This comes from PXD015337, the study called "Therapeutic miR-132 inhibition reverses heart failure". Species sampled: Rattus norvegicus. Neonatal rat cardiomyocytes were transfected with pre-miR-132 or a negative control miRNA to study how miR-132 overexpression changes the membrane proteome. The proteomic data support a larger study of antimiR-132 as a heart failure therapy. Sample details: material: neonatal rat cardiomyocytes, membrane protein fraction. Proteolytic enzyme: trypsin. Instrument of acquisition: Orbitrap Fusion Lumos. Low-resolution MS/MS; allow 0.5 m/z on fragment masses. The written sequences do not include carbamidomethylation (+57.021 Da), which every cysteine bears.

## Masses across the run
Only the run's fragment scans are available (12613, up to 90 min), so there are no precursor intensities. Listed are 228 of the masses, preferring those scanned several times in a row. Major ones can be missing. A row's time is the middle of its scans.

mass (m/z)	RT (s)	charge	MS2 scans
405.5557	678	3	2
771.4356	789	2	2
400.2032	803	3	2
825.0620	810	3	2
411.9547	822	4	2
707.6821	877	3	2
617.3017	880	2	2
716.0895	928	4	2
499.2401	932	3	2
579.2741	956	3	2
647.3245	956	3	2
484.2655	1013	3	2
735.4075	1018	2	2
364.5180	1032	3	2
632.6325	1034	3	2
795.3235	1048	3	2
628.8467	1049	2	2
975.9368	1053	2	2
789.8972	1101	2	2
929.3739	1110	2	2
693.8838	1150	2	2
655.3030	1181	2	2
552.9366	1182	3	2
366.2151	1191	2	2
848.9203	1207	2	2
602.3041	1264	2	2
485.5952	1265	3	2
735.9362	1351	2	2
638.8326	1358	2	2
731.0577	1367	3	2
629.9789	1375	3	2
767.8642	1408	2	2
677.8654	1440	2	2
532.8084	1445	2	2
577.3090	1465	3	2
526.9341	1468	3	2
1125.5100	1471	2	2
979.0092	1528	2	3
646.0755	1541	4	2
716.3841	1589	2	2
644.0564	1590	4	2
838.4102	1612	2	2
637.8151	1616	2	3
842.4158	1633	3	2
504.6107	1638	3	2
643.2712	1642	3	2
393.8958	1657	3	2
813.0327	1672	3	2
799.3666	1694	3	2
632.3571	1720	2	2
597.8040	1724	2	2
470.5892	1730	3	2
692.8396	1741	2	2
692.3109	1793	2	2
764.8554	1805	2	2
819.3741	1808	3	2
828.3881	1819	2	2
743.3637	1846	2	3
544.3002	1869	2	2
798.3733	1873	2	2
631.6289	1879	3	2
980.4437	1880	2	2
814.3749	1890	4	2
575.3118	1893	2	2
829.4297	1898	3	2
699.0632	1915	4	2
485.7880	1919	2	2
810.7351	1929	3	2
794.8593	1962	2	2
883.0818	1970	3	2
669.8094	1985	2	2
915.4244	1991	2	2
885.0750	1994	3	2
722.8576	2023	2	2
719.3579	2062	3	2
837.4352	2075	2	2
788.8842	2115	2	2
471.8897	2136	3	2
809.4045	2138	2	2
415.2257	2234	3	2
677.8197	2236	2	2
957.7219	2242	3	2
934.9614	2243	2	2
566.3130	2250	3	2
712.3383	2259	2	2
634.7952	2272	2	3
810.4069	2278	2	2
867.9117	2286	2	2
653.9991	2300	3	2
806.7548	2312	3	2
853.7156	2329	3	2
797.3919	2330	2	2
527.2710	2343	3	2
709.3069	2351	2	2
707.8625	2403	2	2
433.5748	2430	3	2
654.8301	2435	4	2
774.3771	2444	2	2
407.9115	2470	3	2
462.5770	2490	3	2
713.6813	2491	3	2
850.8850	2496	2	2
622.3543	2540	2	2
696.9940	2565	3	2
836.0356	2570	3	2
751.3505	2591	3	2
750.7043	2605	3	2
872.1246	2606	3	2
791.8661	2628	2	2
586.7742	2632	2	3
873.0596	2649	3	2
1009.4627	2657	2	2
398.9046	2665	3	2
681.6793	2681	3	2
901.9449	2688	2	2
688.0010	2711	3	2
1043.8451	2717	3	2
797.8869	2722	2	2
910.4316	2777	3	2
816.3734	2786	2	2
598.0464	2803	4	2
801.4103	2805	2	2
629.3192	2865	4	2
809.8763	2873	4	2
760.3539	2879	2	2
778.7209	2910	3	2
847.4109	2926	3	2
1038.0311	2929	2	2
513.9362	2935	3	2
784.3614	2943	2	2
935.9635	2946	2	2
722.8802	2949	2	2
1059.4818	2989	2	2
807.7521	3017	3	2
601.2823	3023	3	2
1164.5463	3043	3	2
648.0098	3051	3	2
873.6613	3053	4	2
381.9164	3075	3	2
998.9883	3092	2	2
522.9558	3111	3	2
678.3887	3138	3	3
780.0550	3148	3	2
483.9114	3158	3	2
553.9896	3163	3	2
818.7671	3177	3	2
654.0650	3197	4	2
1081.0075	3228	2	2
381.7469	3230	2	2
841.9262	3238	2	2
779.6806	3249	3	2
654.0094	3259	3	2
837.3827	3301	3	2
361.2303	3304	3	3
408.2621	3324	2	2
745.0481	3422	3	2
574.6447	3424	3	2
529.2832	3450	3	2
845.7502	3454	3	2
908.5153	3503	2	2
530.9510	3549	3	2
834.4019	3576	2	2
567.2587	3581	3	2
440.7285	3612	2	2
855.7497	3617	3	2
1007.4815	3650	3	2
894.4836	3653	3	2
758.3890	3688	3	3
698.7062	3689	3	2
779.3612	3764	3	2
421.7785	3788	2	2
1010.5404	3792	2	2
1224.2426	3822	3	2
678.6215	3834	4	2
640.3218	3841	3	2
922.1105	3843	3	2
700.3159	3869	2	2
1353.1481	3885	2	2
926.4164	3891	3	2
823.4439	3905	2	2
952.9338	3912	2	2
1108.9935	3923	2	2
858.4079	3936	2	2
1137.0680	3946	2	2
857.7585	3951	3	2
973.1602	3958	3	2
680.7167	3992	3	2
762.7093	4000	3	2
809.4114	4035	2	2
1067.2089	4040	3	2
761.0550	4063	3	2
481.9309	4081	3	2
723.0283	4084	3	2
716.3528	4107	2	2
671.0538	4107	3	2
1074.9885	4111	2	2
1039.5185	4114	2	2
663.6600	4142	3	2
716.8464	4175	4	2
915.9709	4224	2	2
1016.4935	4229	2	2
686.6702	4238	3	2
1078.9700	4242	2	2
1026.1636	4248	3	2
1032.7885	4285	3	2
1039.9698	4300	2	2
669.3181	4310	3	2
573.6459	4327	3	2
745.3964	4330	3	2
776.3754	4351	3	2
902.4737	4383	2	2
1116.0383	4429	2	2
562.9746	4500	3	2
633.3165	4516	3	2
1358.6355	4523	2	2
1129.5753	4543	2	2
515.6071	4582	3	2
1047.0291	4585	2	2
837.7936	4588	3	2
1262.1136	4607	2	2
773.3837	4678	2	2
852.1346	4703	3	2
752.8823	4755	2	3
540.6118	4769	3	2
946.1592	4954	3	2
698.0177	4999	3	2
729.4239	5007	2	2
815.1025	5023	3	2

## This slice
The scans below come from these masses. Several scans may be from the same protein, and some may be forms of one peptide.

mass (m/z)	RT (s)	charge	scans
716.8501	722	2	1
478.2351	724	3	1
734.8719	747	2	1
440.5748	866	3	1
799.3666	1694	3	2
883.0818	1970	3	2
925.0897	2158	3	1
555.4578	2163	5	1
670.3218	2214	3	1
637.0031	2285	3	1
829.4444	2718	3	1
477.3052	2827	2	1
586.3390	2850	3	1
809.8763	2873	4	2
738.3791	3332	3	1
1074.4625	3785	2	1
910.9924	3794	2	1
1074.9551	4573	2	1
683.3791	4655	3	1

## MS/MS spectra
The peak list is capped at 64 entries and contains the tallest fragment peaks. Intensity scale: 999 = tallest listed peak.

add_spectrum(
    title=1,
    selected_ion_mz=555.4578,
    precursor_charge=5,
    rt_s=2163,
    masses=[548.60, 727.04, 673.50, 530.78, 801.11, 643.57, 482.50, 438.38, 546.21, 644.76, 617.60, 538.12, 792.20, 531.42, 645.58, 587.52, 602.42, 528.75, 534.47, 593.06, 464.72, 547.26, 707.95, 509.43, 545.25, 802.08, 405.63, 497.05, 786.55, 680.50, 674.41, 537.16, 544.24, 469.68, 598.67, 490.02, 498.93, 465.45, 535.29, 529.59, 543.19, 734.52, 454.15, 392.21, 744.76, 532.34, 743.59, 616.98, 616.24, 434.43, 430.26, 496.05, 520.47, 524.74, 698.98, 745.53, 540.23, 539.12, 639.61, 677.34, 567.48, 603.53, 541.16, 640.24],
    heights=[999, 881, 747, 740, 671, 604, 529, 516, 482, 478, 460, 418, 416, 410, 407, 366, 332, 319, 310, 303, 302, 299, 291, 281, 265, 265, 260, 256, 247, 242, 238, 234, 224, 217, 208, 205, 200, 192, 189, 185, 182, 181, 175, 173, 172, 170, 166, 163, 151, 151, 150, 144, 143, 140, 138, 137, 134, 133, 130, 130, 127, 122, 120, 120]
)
Annotation:
y12^2: 643.57
y13^2: 707.95
y14^2: 743.59
y15^2: 801.11
y15^3: 534.47
b8^2: 482.50
b10^2: 587.52
b12^2: 680.50
b9^2 or b14^3: 530.78
Call: RKFDDGEDPLDAETQQGGGSNPFHR (confidence 90%)
Source protein: DnaJ homolog subfamily C member 3 (Dnajc3, Q9R0T3)

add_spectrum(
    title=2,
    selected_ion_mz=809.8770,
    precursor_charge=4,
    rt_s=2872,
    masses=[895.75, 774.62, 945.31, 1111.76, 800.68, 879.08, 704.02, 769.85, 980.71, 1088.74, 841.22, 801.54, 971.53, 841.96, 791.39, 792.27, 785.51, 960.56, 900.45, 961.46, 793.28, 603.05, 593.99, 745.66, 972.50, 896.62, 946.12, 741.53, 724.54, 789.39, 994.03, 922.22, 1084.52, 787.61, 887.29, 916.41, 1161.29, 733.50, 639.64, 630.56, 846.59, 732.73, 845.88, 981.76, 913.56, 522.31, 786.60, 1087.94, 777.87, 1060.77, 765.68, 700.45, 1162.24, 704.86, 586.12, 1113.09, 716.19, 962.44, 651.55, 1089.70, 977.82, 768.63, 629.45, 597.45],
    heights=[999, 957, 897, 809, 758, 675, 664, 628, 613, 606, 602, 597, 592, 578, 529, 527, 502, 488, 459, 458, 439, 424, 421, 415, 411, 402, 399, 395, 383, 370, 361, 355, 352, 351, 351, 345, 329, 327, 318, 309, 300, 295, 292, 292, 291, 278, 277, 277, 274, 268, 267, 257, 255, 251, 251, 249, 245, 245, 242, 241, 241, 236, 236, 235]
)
Annotation:
y8: 913.56
y14^2: 845.88
y15^3: 597.45
y16^2: 945.31
y17^2: 980.71
y18^2: 1060.77
y20^2: 1161.29
b6: 716.19
b8: 916.41
y15^2 or b16^2: 895.75
Call: CPTDELSLSNCAVVNEKDYQSGQHVMVR (confidence 99%)
Source protein: Vesicle-fusing ATPase (Nsf, Q9QUL6)

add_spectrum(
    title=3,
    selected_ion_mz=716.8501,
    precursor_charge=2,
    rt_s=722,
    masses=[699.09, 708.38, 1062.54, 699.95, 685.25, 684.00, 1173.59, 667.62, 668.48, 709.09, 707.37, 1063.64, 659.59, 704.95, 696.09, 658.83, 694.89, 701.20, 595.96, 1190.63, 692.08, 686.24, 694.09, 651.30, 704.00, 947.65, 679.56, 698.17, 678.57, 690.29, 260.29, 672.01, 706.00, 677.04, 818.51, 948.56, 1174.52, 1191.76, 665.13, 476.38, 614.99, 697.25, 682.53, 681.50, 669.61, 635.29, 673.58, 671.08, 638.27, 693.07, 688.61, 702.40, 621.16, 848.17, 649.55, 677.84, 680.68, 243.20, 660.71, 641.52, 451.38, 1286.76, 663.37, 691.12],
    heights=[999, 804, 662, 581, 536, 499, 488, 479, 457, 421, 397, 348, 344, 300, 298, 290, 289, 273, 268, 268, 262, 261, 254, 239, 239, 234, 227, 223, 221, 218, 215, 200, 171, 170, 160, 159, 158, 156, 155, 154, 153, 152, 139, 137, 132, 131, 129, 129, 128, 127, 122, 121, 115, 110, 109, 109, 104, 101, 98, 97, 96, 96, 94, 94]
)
Annotation:
y2: 260.29
y4: 476.38
y7: 818.51
y8: 947.65
y9: 1062.54
y10: 1190.63
y10^2: 595.96
b2: 243.20
b10: 1173.59
b11: 1286.76
precursor-H2O^2: 707.37
y8 M+1: 948.56
y9 M+1: 1063.64
b10 M+1: 1174.52
y10 M+1: 1191.76
Call: NQKDEVNETDLK (confidence 99%)
Source protein: Amino acid transporter heavy chain SLC3A2 (Slc3a2, Q794F9)

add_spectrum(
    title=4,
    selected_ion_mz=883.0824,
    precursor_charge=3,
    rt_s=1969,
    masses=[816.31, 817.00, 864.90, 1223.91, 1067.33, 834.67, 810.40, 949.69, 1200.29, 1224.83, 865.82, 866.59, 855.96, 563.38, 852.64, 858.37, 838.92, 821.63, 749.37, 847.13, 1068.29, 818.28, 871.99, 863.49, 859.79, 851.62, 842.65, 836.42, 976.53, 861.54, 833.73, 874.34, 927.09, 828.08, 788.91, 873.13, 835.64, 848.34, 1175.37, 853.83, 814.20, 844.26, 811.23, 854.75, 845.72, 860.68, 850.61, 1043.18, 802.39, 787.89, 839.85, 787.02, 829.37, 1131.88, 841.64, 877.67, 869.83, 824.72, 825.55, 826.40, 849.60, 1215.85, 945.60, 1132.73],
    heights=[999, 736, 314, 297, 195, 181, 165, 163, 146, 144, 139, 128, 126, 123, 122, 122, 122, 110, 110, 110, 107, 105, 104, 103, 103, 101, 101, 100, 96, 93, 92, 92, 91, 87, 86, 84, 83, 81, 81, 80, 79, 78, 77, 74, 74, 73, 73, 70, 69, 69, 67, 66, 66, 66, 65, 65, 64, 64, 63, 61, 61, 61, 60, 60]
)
Annotation:
y4: 563.38
y6: 749.37
y8: 976.53
y14^2: 817.00
y16^2: 945.60
y18^2: 1067.33
y19^2: 1131.88
y20^2: 1175.37
y21^2: 1223.91
y21^3: 816.31
b15^2: 836.42
b19^2: 1043.18
Call: SNPSENEEKEAQSQLVKADEMQR (confidence 99%)
Source protein: DnaJ homolog subfamily C member 3 (Dnajc3, Q9R0T3)

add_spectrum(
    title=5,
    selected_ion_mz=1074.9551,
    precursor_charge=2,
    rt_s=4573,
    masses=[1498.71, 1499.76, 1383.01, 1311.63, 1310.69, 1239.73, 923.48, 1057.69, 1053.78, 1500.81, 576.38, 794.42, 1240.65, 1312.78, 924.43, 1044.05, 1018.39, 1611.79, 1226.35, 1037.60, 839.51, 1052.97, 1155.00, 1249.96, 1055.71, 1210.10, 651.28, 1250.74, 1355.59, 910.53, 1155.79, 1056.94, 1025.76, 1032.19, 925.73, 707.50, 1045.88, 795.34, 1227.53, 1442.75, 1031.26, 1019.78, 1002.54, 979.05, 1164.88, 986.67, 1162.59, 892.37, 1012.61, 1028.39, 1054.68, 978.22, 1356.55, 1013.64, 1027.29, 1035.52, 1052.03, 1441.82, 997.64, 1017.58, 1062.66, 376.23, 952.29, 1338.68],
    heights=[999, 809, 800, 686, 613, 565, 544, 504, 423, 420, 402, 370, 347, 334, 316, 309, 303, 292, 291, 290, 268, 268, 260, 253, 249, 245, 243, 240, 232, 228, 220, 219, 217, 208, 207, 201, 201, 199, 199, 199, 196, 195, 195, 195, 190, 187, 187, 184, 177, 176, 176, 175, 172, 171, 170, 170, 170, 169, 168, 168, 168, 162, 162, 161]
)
Annotation:
y3: 376.23
y5: 576.38
y6: 707.50
y7: 794.42
y8: 923.48
y11: 1239.73
y12: 1310.69
y13: 1441.82
y14: 1498.71
y15: 1611.79
y19^2: 1017.58
b6: 651.28
b8: 839.51
b9: 910.53
b13: 1355.59
b14: 1442.75
b9-H2O: 892.37
y7 M+1: 795.34
y8 M+1: 924.43
y11 M+1: 1240.65
b13 M+1: 1356.55
y14 M+1: 1499.76
Call: N[+0.9840]GSYDIGMACGVESMSLSNR (confidence 90%)
Source protein: 3-ketoacyl-CoA thiolase A, peroxisomal (Acaa1a, P21775)

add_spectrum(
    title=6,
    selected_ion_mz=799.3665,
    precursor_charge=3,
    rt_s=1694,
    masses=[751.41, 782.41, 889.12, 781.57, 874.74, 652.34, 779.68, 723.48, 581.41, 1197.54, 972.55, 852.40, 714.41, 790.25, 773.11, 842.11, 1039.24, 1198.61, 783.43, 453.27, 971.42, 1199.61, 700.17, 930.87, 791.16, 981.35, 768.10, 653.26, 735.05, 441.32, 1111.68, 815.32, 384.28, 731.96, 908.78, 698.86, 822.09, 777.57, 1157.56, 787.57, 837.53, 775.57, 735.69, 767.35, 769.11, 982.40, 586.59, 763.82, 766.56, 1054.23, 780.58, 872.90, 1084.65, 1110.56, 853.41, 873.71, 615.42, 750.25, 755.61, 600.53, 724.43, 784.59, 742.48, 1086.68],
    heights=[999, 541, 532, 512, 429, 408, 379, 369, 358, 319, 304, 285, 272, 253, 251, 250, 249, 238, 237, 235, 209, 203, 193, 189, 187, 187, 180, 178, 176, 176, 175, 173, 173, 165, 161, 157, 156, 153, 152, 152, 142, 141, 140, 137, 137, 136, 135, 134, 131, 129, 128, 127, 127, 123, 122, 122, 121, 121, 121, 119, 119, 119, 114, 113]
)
Annotation:
y3: 453.27
y4: 581.41
y5: 652.34
y7: 852.40
y8: 981.35
y9: 1110.56
y10: 1197.54
y17^2: 842.11
y21^2: 1084.65
b5: 615.42
b6: 714.41
b13^2: 600.53
b16^2: 773.11
b17^2: 837.53
b18^2: 872.90
b19^2: 908.78
b21^2: 1054.23
b22^2: 1111.68
y6 or y21^3: 723.48
b20^2 or b10: 972.55
y5 M+1: 653.26
y7 M+1: 853.41
y8 M+1: 982.40
y10 M+1: 1198.61
Call: VEKEEVSGGGGGISEEEAAQYDR (confidence 99%)
Source protein: SUMO-activating enzyme subunit 1 (Sae1, Q6AXQ0)

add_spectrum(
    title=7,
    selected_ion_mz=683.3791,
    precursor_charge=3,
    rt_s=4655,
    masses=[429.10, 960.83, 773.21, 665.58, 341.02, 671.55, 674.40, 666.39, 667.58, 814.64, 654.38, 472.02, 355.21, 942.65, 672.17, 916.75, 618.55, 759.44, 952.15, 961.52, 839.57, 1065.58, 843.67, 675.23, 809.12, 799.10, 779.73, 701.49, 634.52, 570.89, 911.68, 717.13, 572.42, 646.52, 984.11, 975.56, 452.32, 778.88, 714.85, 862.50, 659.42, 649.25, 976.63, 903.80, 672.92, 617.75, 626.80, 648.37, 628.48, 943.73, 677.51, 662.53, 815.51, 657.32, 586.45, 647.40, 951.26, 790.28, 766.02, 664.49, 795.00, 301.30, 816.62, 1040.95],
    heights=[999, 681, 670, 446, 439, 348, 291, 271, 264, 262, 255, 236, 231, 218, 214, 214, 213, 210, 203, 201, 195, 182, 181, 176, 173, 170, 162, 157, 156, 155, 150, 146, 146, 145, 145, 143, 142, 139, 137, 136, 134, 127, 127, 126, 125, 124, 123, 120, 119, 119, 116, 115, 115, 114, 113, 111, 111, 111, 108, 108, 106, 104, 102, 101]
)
Annotation:
y5: 572.42
y6: 701.49
y7: 814.64
y8^2: 472.02
y14^2: 839.57
y15^2: 903.80
y16^2: 960.83
b7: 862.50
b8: 975.56
b10^2: 617.75
b11^2: 674.40
b6-H2O: 773.21
b11-H2O^2: 665.58
y8 or b16-H2O^2: 942.65
precursor-H2O^3: 677.51
y7 M+1: 815.51
Call: KNQYQEALMQLEAILKK (confidence 99%)
Source protein: Cytochrome P450 20A1 (Cyp20a1, Q6P7D4)

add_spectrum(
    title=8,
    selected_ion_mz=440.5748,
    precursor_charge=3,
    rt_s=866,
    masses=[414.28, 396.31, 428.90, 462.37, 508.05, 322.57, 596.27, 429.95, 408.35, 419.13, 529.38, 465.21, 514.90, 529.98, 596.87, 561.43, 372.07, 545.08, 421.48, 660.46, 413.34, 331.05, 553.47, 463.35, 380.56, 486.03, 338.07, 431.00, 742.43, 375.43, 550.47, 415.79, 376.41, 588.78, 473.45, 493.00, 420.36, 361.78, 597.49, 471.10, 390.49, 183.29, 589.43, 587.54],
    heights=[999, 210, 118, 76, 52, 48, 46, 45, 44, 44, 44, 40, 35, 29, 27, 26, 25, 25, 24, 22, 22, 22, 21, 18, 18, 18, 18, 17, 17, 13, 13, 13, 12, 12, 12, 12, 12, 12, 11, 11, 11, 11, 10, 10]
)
Annotation:
y4: 462.37
y5: 561.43
y4 M+1: 463.35
Call: KMREDVVSSIR (confidence 99%)
Source protein: RCG54790, isoform CRA_c (Tomm5, A6IJ86)

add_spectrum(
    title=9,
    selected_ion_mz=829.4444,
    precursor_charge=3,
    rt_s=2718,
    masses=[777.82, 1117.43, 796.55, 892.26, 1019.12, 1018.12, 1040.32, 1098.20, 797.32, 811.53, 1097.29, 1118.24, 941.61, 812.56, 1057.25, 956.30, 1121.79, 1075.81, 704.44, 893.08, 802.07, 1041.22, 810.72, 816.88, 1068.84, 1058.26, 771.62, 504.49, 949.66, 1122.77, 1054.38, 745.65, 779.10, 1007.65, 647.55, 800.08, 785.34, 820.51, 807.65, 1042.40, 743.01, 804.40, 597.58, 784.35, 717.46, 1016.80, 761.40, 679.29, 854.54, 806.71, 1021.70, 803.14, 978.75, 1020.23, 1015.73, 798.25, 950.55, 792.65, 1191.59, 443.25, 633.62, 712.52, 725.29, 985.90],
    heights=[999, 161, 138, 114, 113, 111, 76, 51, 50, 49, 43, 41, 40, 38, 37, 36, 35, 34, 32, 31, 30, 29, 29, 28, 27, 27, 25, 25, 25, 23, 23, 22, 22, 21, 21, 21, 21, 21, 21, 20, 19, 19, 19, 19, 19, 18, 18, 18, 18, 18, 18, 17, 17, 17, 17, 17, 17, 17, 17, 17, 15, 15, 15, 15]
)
Annotation:
y10: 1007.65
y19^2: 892.26
y21^2: 956.30
y23^2: 1040.32
y24^2: 1068.84
y25^2: 1117.43
y26^3: 777.82
y27^3: 796.55
b9: 704.44
b16^2: 647.55
Call: VGPPGPAGAPGPAGPIGEPGKEGPPGLR (confidence 90%)
Source protein: Collagen type V alpha 2 chain (Col5a2, A0ABK0LY08)

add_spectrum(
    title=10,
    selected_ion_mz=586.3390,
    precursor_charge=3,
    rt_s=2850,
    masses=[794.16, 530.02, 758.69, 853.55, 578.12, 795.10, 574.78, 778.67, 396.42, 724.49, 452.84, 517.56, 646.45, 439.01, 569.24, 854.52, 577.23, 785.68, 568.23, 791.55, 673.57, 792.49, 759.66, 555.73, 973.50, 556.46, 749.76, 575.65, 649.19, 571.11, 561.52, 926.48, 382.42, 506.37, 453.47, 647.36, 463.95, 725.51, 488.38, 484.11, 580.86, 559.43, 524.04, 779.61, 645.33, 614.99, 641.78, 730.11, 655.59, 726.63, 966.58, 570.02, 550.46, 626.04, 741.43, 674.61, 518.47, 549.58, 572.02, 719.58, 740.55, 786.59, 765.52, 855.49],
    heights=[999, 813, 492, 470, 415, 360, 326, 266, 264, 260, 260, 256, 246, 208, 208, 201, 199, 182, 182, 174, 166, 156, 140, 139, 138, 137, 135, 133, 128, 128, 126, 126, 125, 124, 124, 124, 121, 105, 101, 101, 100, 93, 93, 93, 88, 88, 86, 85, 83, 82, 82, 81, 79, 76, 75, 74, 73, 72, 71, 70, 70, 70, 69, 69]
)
Annotation:
y5: 561.52
y6: 724.49
y7: 853.55
y8: 966.58
y8^2: 484.11
y11^2: 673.57
y12^2: 730.11
y13^2: 758.69
y14^2: 794.16
y14^3: 530.02
b8: 791.55
b8^2: 396.42
b9^2: 452.84
b10^2: 517.56
b12^2: 655.59
b14-H2O^2: 740.55
b14^2 or y13-H2O^2: 749.76
y6 M+1: 725.51
y7 M+1: 854.52
Call: GIAGLKNHLEYLSTLK (confidence 99%)
Source protein: Amino acid transporter heavy chain SLC3A2 (Slc3a2, Q794F9)

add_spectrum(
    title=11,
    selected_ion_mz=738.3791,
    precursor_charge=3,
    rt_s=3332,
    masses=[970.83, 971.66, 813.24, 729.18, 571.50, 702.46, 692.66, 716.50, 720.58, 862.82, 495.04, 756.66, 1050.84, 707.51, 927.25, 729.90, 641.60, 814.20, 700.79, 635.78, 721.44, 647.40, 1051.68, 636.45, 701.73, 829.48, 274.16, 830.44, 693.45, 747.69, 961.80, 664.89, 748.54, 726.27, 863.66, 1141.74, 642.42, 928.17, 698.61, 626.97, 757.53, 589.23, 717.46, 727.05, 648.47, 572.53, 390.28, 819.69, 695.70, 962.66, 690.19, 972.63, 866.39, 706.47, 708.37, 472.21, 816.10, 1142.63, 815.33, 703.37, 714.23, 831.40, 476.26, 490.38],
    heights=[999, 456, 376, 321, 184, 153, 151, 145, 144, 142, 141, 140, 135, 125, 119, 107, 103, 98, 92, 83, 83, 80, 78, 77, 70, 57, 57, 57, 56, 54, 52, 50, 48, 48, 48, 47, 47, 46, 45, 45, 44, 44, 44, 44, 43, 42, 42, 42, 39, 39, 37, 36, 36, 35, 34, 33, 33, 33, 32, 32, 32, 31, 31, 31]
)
Annotation:
y6: 716.50
y10: 1141.74
y10^2: 571.50
y11^2: 635.78
y12^2: 692.66
y13^2: 756.66
y14^2: 813.24
y15^2: 862.82
y16^2: 927.25
y17^2: 970.83
y18^2: 1050.84
y18^3: 700.79
b2: 274.16
b4: 490.38
b5: 589.23
b6: 702.46
b6 M+1: 703.37
y6 M+1: 717.46
y10 M+1: 1142.63
Call: ICSEVLQLEPDNVNALKDR (confidence 99%)
Source protein: DnaJ homolog subfamily C member 3 (Dnajc3, Q9R0T3)

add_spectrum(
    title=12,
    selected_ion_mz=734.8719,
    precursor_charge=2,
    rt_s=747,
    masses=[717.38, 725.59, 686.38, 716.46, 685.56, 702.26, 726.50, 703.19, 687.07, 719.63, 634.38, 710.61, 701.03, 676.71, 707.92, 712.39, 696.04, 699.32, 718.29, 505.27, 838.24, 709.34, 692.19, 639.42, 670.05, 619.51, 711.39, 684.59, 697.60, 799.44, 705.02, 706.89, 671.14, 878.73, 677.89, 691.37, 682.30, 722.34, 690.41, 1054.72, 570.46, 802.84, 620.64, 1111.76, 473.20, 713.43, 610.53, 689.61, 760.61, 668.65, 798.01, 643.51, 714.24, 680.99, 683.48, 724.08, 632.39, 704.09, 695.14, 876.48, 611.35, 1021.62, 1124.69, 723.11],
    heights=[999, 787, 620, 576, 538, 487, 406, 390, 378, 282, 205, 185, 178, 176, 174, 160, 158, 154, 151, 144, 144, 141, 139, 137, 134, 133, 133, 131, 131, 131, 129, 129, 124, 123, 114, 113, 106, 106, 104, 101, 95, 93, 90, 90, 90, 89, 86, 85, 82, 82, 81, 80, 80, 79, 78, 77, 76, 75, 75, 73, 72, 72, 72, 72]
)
Annotation:
y4: 473.20
y5: 570.46
y8: 799.44
y11: 1054.72
y12: 1111.76
b13: 1124.69
b9-H2O: 709.34
precursor-H2O^2: 725.59
Call: GATQGPSAGTAPQPTK (confidence 99%)
Source protein: Zinc finger protein 830 (Znf830, Q3MHS2)

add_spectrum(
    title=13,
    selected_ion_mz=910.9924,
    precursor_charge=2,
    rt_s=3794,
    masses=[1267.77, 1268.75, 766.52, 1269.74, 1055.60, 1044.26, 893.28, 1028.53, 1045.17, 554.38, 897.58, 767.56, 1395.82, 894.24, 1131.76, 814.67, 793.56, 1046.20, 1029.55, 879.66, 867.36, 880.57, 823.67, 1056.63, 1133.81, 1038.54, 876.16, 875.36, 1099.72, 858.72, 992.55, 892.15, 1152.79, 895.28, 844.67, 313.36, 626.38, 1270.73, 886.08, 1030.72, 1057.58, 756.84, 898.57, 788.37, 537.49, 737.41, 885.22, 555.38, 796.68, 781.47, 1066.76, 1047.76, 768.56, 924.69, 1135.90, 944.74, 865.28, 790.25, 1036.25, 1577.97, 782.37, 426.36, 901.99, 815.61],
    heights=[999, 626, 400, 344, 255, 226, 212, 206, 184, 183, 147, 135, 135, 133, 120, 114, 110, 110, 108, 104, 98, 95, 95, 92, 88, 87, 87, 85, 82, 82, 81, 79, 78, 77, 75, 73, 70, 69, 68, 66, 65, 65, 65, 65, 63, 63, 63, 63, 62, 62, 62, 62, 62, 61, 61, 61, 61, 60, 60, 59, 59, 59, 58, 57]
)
Annotation:
y8: 766.52
y9: 897.58
y10: 1028.53
y11: 1099.72
y13: 1267.77
y14: 1395.82
b3: 313.36
b4: 426.36
b5: 554.38
b8: 793.56
b9: 924.69
b10: 1055.60
b16: 1577.97
y16-H2O^2: 781.47
b5-NH3: 537.49
b10-NH3: 1038.54
precursor-H2O^2: 901.99
y8 M+1: 767.56
y9 M+1: 898.57
y10 M+1: 1029.55
b10 M+1: 1056.63
y13 M+1: 1268.75
Call: LQALQPAAMMPPVSAAPK (confidence 99%)
Source protein: Disintegrin and metalloproteinase domain-containing protein 17 (Adam17, Q9Z1K9)

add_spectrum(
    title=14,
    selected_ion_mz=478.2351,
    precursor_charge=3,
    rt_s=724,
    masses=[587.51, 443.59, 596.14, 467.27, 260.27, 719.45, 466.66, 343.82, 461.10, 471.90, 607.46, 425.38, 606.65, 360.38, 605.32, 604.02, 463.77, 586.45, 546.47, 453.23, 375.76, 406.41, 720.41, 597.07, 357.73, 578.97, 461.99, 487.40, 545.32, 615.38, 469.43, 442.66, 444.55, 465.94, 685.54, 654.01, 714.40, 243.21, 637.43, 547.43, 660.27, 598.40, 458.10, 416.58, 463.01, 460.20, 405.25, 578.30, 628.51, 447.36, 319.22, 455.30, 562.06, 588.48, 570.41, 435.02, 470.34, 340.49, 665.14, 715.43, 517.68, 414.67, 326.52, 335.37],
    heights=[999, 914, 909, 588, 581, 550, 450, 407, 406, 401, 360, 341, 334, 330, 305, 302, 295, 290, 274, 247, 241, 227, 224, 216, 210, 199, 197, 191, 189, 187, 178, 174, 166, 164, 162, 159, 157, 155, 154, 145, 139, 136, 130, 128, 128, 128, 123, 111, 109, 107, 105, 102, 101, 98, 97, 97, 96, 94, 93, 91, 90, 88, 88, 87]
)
Same neutral mass as scan 3, at another charge and at about the same time. Shared peaks include scan 3's b2, y2 and y10^2.
Annotation:
y2: 260.27
y5: 605.32
y6: 719.45
y6^2: 360.38
y10^2: 596.14
b2: 243.21
b5: 615.38
b6: 714.40
b6^2: 357.73
b10^2: 587.51
b6 M+1: 715.43
y6 M+1: 720.41
Call: NQKDEVNETDLK (confidence 95%)
Source protein: Amino acid transporter heavy chain SLC3A2 (Slc3a2, Q794F9)

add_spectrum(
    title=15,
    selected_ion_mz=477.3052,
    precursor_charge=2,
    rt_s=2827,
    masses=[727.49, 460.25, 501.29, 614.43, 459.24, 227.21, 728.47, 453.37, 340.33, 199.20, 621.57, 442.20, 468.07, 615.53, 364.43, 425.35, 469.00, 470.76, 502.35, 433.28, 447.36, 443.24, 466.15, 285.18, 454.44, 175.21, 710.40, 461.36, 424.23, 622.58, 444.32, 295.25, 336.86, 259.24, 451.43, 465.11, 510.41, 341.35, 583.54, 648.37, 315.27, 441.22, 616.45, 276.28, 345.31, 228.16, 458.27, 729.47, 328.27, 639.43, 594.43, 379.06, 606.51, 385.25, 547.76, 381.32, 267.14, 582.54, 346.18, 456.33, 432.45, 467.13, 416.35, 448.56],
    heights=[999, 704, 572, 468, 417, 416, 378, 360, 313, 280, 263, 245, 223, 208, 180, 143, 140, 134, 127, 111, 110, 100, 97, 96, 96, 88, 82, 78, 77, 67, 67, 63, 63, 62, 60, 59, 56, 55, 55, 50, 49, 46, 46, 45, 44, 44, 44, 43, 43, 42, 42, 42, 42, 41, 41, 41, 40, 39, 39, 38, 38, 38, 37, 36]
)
Annotation:
y3: 315.27
y5: 501.29
y6: 614.43
y7: 727.49
y7^2: 364.43
b2: 227.21
b3: 340.33
b4: 453.37
b5: 510.41
b6: 639.43
y7-NH3: 710.40
a2: 199.20
a4: 425.35
b4 M+1: 454.44
y5 M+1: 502.35
y6 M+1: 615.53
y7 M+1: 728.47
Call: LLILGEPAK (confidence 98%)
Source protein: Death domain-containing membrane protein NRADD (Nradd, Q8K5A9)

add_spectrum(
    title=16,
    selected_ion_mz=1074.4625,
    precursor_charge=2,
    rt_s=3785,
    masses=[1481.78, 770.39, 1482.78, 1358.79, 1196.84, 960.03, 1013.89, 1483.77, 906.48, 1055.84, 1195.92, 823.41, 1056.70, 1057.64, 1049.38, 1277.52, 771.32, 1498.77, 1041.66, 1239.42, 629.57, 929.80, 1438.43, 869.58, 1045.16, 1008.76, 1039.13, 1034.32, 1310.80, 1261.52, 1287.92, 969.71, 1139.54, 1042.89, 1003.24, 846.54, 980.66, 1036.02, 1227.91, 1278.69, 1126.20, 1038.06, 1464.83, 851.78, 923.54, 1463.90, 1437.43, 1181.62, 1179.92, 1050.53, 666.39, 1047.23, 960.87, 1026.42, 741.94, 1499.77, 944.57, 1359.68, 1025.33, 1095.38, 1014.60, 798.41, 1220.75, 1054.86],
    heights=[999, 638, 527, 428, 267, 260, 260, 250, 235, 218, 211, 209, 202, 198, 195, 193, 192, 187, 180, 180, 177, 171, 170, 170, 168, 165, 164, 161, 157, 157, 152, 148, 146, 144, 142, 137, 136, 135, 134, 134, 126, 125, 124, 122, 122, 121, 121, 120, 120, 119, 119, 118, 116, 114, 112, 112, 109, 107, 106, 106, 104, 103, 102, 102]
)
Against scan 5, this peptide measures about 0.99 Da lighter. Shared peaks include scan 5's y8, y11 and y14.
Annotation:
y8: 923.54
y11: 1239.42
y14: 1498.77
y14 M+1: 1499.77
Call: NGSYDIGMACGVESMSLSNR (confidence 90%)
Source protein: 3-ketoacyl-CoA thiolase A, peroxisomal (Acaa1a, P21775)

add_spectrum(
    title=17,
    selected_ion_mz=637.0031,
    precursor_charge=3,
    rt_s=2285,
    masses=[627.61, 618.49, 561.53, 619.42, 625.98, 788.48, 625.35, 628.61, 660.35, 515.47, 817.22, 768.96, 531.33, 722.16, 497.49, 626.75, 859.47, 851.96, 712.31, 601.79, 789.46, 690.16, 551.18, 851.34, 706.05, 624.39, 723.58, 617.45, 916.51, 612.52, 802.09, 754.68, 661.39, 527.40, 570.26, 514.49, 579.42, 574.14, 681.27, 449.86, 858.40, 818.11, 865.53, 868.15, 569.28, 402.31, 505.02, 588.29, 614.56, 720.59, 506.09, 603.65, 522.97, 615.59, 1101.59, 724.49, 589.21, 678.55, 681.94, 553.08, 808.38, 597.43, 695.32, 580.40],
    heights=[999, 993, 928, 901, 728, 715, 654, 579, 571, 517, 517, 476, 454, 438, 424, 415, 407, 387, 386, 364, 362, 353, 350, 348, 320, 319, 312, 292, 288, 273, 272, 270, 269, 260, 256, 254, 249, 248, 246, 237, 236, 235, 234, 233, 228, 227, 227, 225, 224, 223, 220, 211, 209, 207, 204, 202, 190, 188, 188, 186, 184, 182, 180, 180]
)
Annotation:
y3: 402.31
y4: 531.33
y5: 660.35
y6: 788.48
y7: 916.51
y8^2: 522.97
y13^2: 817.22
b4: 527.40
b7: 865.53
b8^2: 497.49
b9^2: 561.53
b10^2: 625.35
b11^2: 690.16
b12^2: 754.68
b14^2: 868.15
y5 M+1: 661.39
y6 M+1: 789.46
Call: LYLHIPQQQQEEVQR (confidence 99%)
Source protein: Death domain-containing membrane protein NRADD (Nradd, Q8K5A9)

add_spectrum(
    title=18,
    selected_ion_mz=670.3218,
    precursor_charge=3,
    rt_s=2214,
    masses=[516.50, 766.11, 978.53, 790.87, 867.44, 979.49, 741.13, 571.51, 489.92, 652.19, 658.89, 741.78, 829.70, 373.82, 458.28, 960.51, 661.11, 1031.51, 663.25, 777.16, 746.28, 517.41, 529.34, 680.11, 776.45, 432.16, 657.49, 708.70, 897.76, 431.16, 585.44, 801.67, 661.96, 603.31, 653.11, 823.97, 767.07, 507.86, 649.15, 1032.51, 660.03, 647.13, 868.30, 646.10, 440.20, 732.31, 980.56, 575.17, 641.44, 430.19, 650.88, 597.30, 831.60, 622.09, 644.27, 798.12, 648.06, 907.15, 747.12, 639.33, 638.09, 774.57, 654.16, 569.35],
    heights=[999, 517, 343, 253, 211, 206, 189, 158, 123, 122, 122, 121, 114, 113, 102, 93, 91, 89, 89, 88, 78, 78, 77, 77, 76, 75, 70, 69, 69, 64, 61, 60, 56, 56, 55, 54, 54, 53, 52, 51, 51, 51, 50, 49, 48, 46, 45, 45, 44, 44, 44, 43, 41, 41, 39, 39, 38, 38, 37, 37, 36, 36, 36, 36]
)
Annotation:
y4: 458.28
y5: 529.34
y9: 1031.51
y9^2: 516.50
y12^2: 663.25
b9: 978.53
b9^2: 489.92
b13^2: 741.13
b14^2: 776.45
y6-H2O: 639.33
b9-H2O: 960.51
b9 M+1: 979.49
y9 M+1: 1032.51
Call: EGPHYTPPVPNYQAPEGR (confidence 90%)
Source protein: Large ribosomal subunit protein mL40 (Mrpl40, P83565)

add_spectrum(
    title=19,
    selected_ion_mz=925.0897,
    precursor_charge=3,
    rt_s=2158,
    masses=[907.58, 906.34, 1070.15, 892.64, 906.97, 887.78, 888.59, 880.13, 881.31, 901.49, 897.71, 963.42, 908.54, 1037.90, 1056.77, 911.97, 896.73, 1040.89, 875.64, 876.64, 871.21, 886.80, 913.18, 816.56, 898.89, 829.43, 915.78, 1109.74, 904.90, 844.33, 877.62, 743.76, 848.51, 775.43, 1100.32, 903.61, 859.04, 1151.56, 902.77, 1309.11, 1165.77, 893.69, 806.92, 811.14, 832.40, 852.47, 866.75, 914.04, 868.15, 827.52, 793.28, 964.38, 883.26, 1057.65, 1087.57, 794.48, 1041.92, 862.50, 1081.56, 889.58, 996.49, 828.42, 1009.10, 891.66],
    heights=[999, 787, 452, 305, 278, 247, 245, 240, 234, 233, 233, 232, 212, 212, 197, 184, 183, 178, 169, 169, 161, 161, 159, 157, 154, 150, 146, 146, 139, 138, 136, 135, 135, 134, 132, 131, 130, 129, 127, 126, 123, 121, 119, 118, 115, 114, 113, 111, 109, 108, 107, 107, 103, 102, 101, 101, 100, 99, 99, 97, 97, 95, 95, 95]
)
Annotation:
y17^2: 906.34
y24^2: 1309.11
b19^2: 1009.10
b21^2: 1109.74
b7 or y16-H2O^2: 848.51
b8 or y18^2: 963.42
Call: RKFDDGEDPLDAETQQGGGSNPFHR (confidence 90%)
Source protein: DnaJ homolog subfamily C member 3 (Dnajc3, Q9R0T3)

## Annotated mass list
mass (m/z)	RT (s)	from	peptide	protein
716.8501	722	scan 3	NQKDEVNETDLK	Slc3a2
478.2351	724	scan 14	NQKDEVNETDLK	Slc3a2
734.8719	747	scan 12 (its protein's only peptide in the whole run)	GATQGPSAGTAPQPTK	Znf830 (rests on one peptide)
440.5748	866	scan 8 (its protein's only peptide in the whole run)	KMREDVVSSIR	Tomm5 (rests on one peptide)
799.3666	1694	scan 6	VEKEEVSGGGGGISEEEAAQYDR	Sae1
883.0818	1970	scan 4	SNPSENEEKEAQSQLVKADEMQR	Dnajc3
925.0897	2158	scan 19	RKFDDGEDPLDAETQQGGGSNPFHR	Dnajc3
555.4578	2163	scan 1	RKFDDGEDPLDAETQQGGGSNPFHR	Dnajc3
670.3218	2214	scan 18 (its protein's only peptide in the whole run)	EGPHYTPPVPNYQAPEGR	Mrpl40 (rests on one peptide)
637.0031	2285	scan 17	LYLHIPQQQQEEVQR	Nradd
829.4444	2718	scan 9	VGPPGPAGAPGPAGPIGEPGKEGPPGLR	Col5a2
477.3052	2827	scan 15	LLILGEPAK	Nradd
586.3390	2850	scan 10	GIAGLKNHLEYLSTLK	Slc3a2
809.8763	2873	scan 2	CPTDELSLSNCAVVNEKDYQSGQHVMVR	Nsf
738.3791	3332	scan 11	ICSEVLQLEPDNVNALKDR	Dnajc3
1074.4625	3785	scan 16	NGSYDIGMACGVESMSLSNR	Acaa1a
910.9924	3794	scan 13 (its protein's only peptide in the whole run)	LQALQPAAMMPPVSAAPK	Adam17 (rests on one peptide)
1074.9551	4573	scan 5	N[+0.9840]GSYDIGMACGVESMSLSNR	Acaa1a
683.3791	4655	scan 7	KNQYQEALMQLEAILKK	Cyp20a1

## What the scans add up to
- Scans 1, 4, 11 and 19: 3 peptides of DnaJ homolog subfamily C member 3 (Dnajc3, Q9R0T3). These scans cover residues 134-156, 328-346 and 456-480 of its 504 residues.
- Scans 3, 10 and 14: 2 peptides of Amino acid transporter heavy chain SLC3A2 (Slc3a2, Q794F9). These scans cover residues 133-148 and 160-171 of its 527 residues.
- Scans 15 and 17: 2 peptides of Death domain-containing membrane protein NRADD (Nradd, Q8K5A9). These scans cover residues 133-156 of its 228 residues.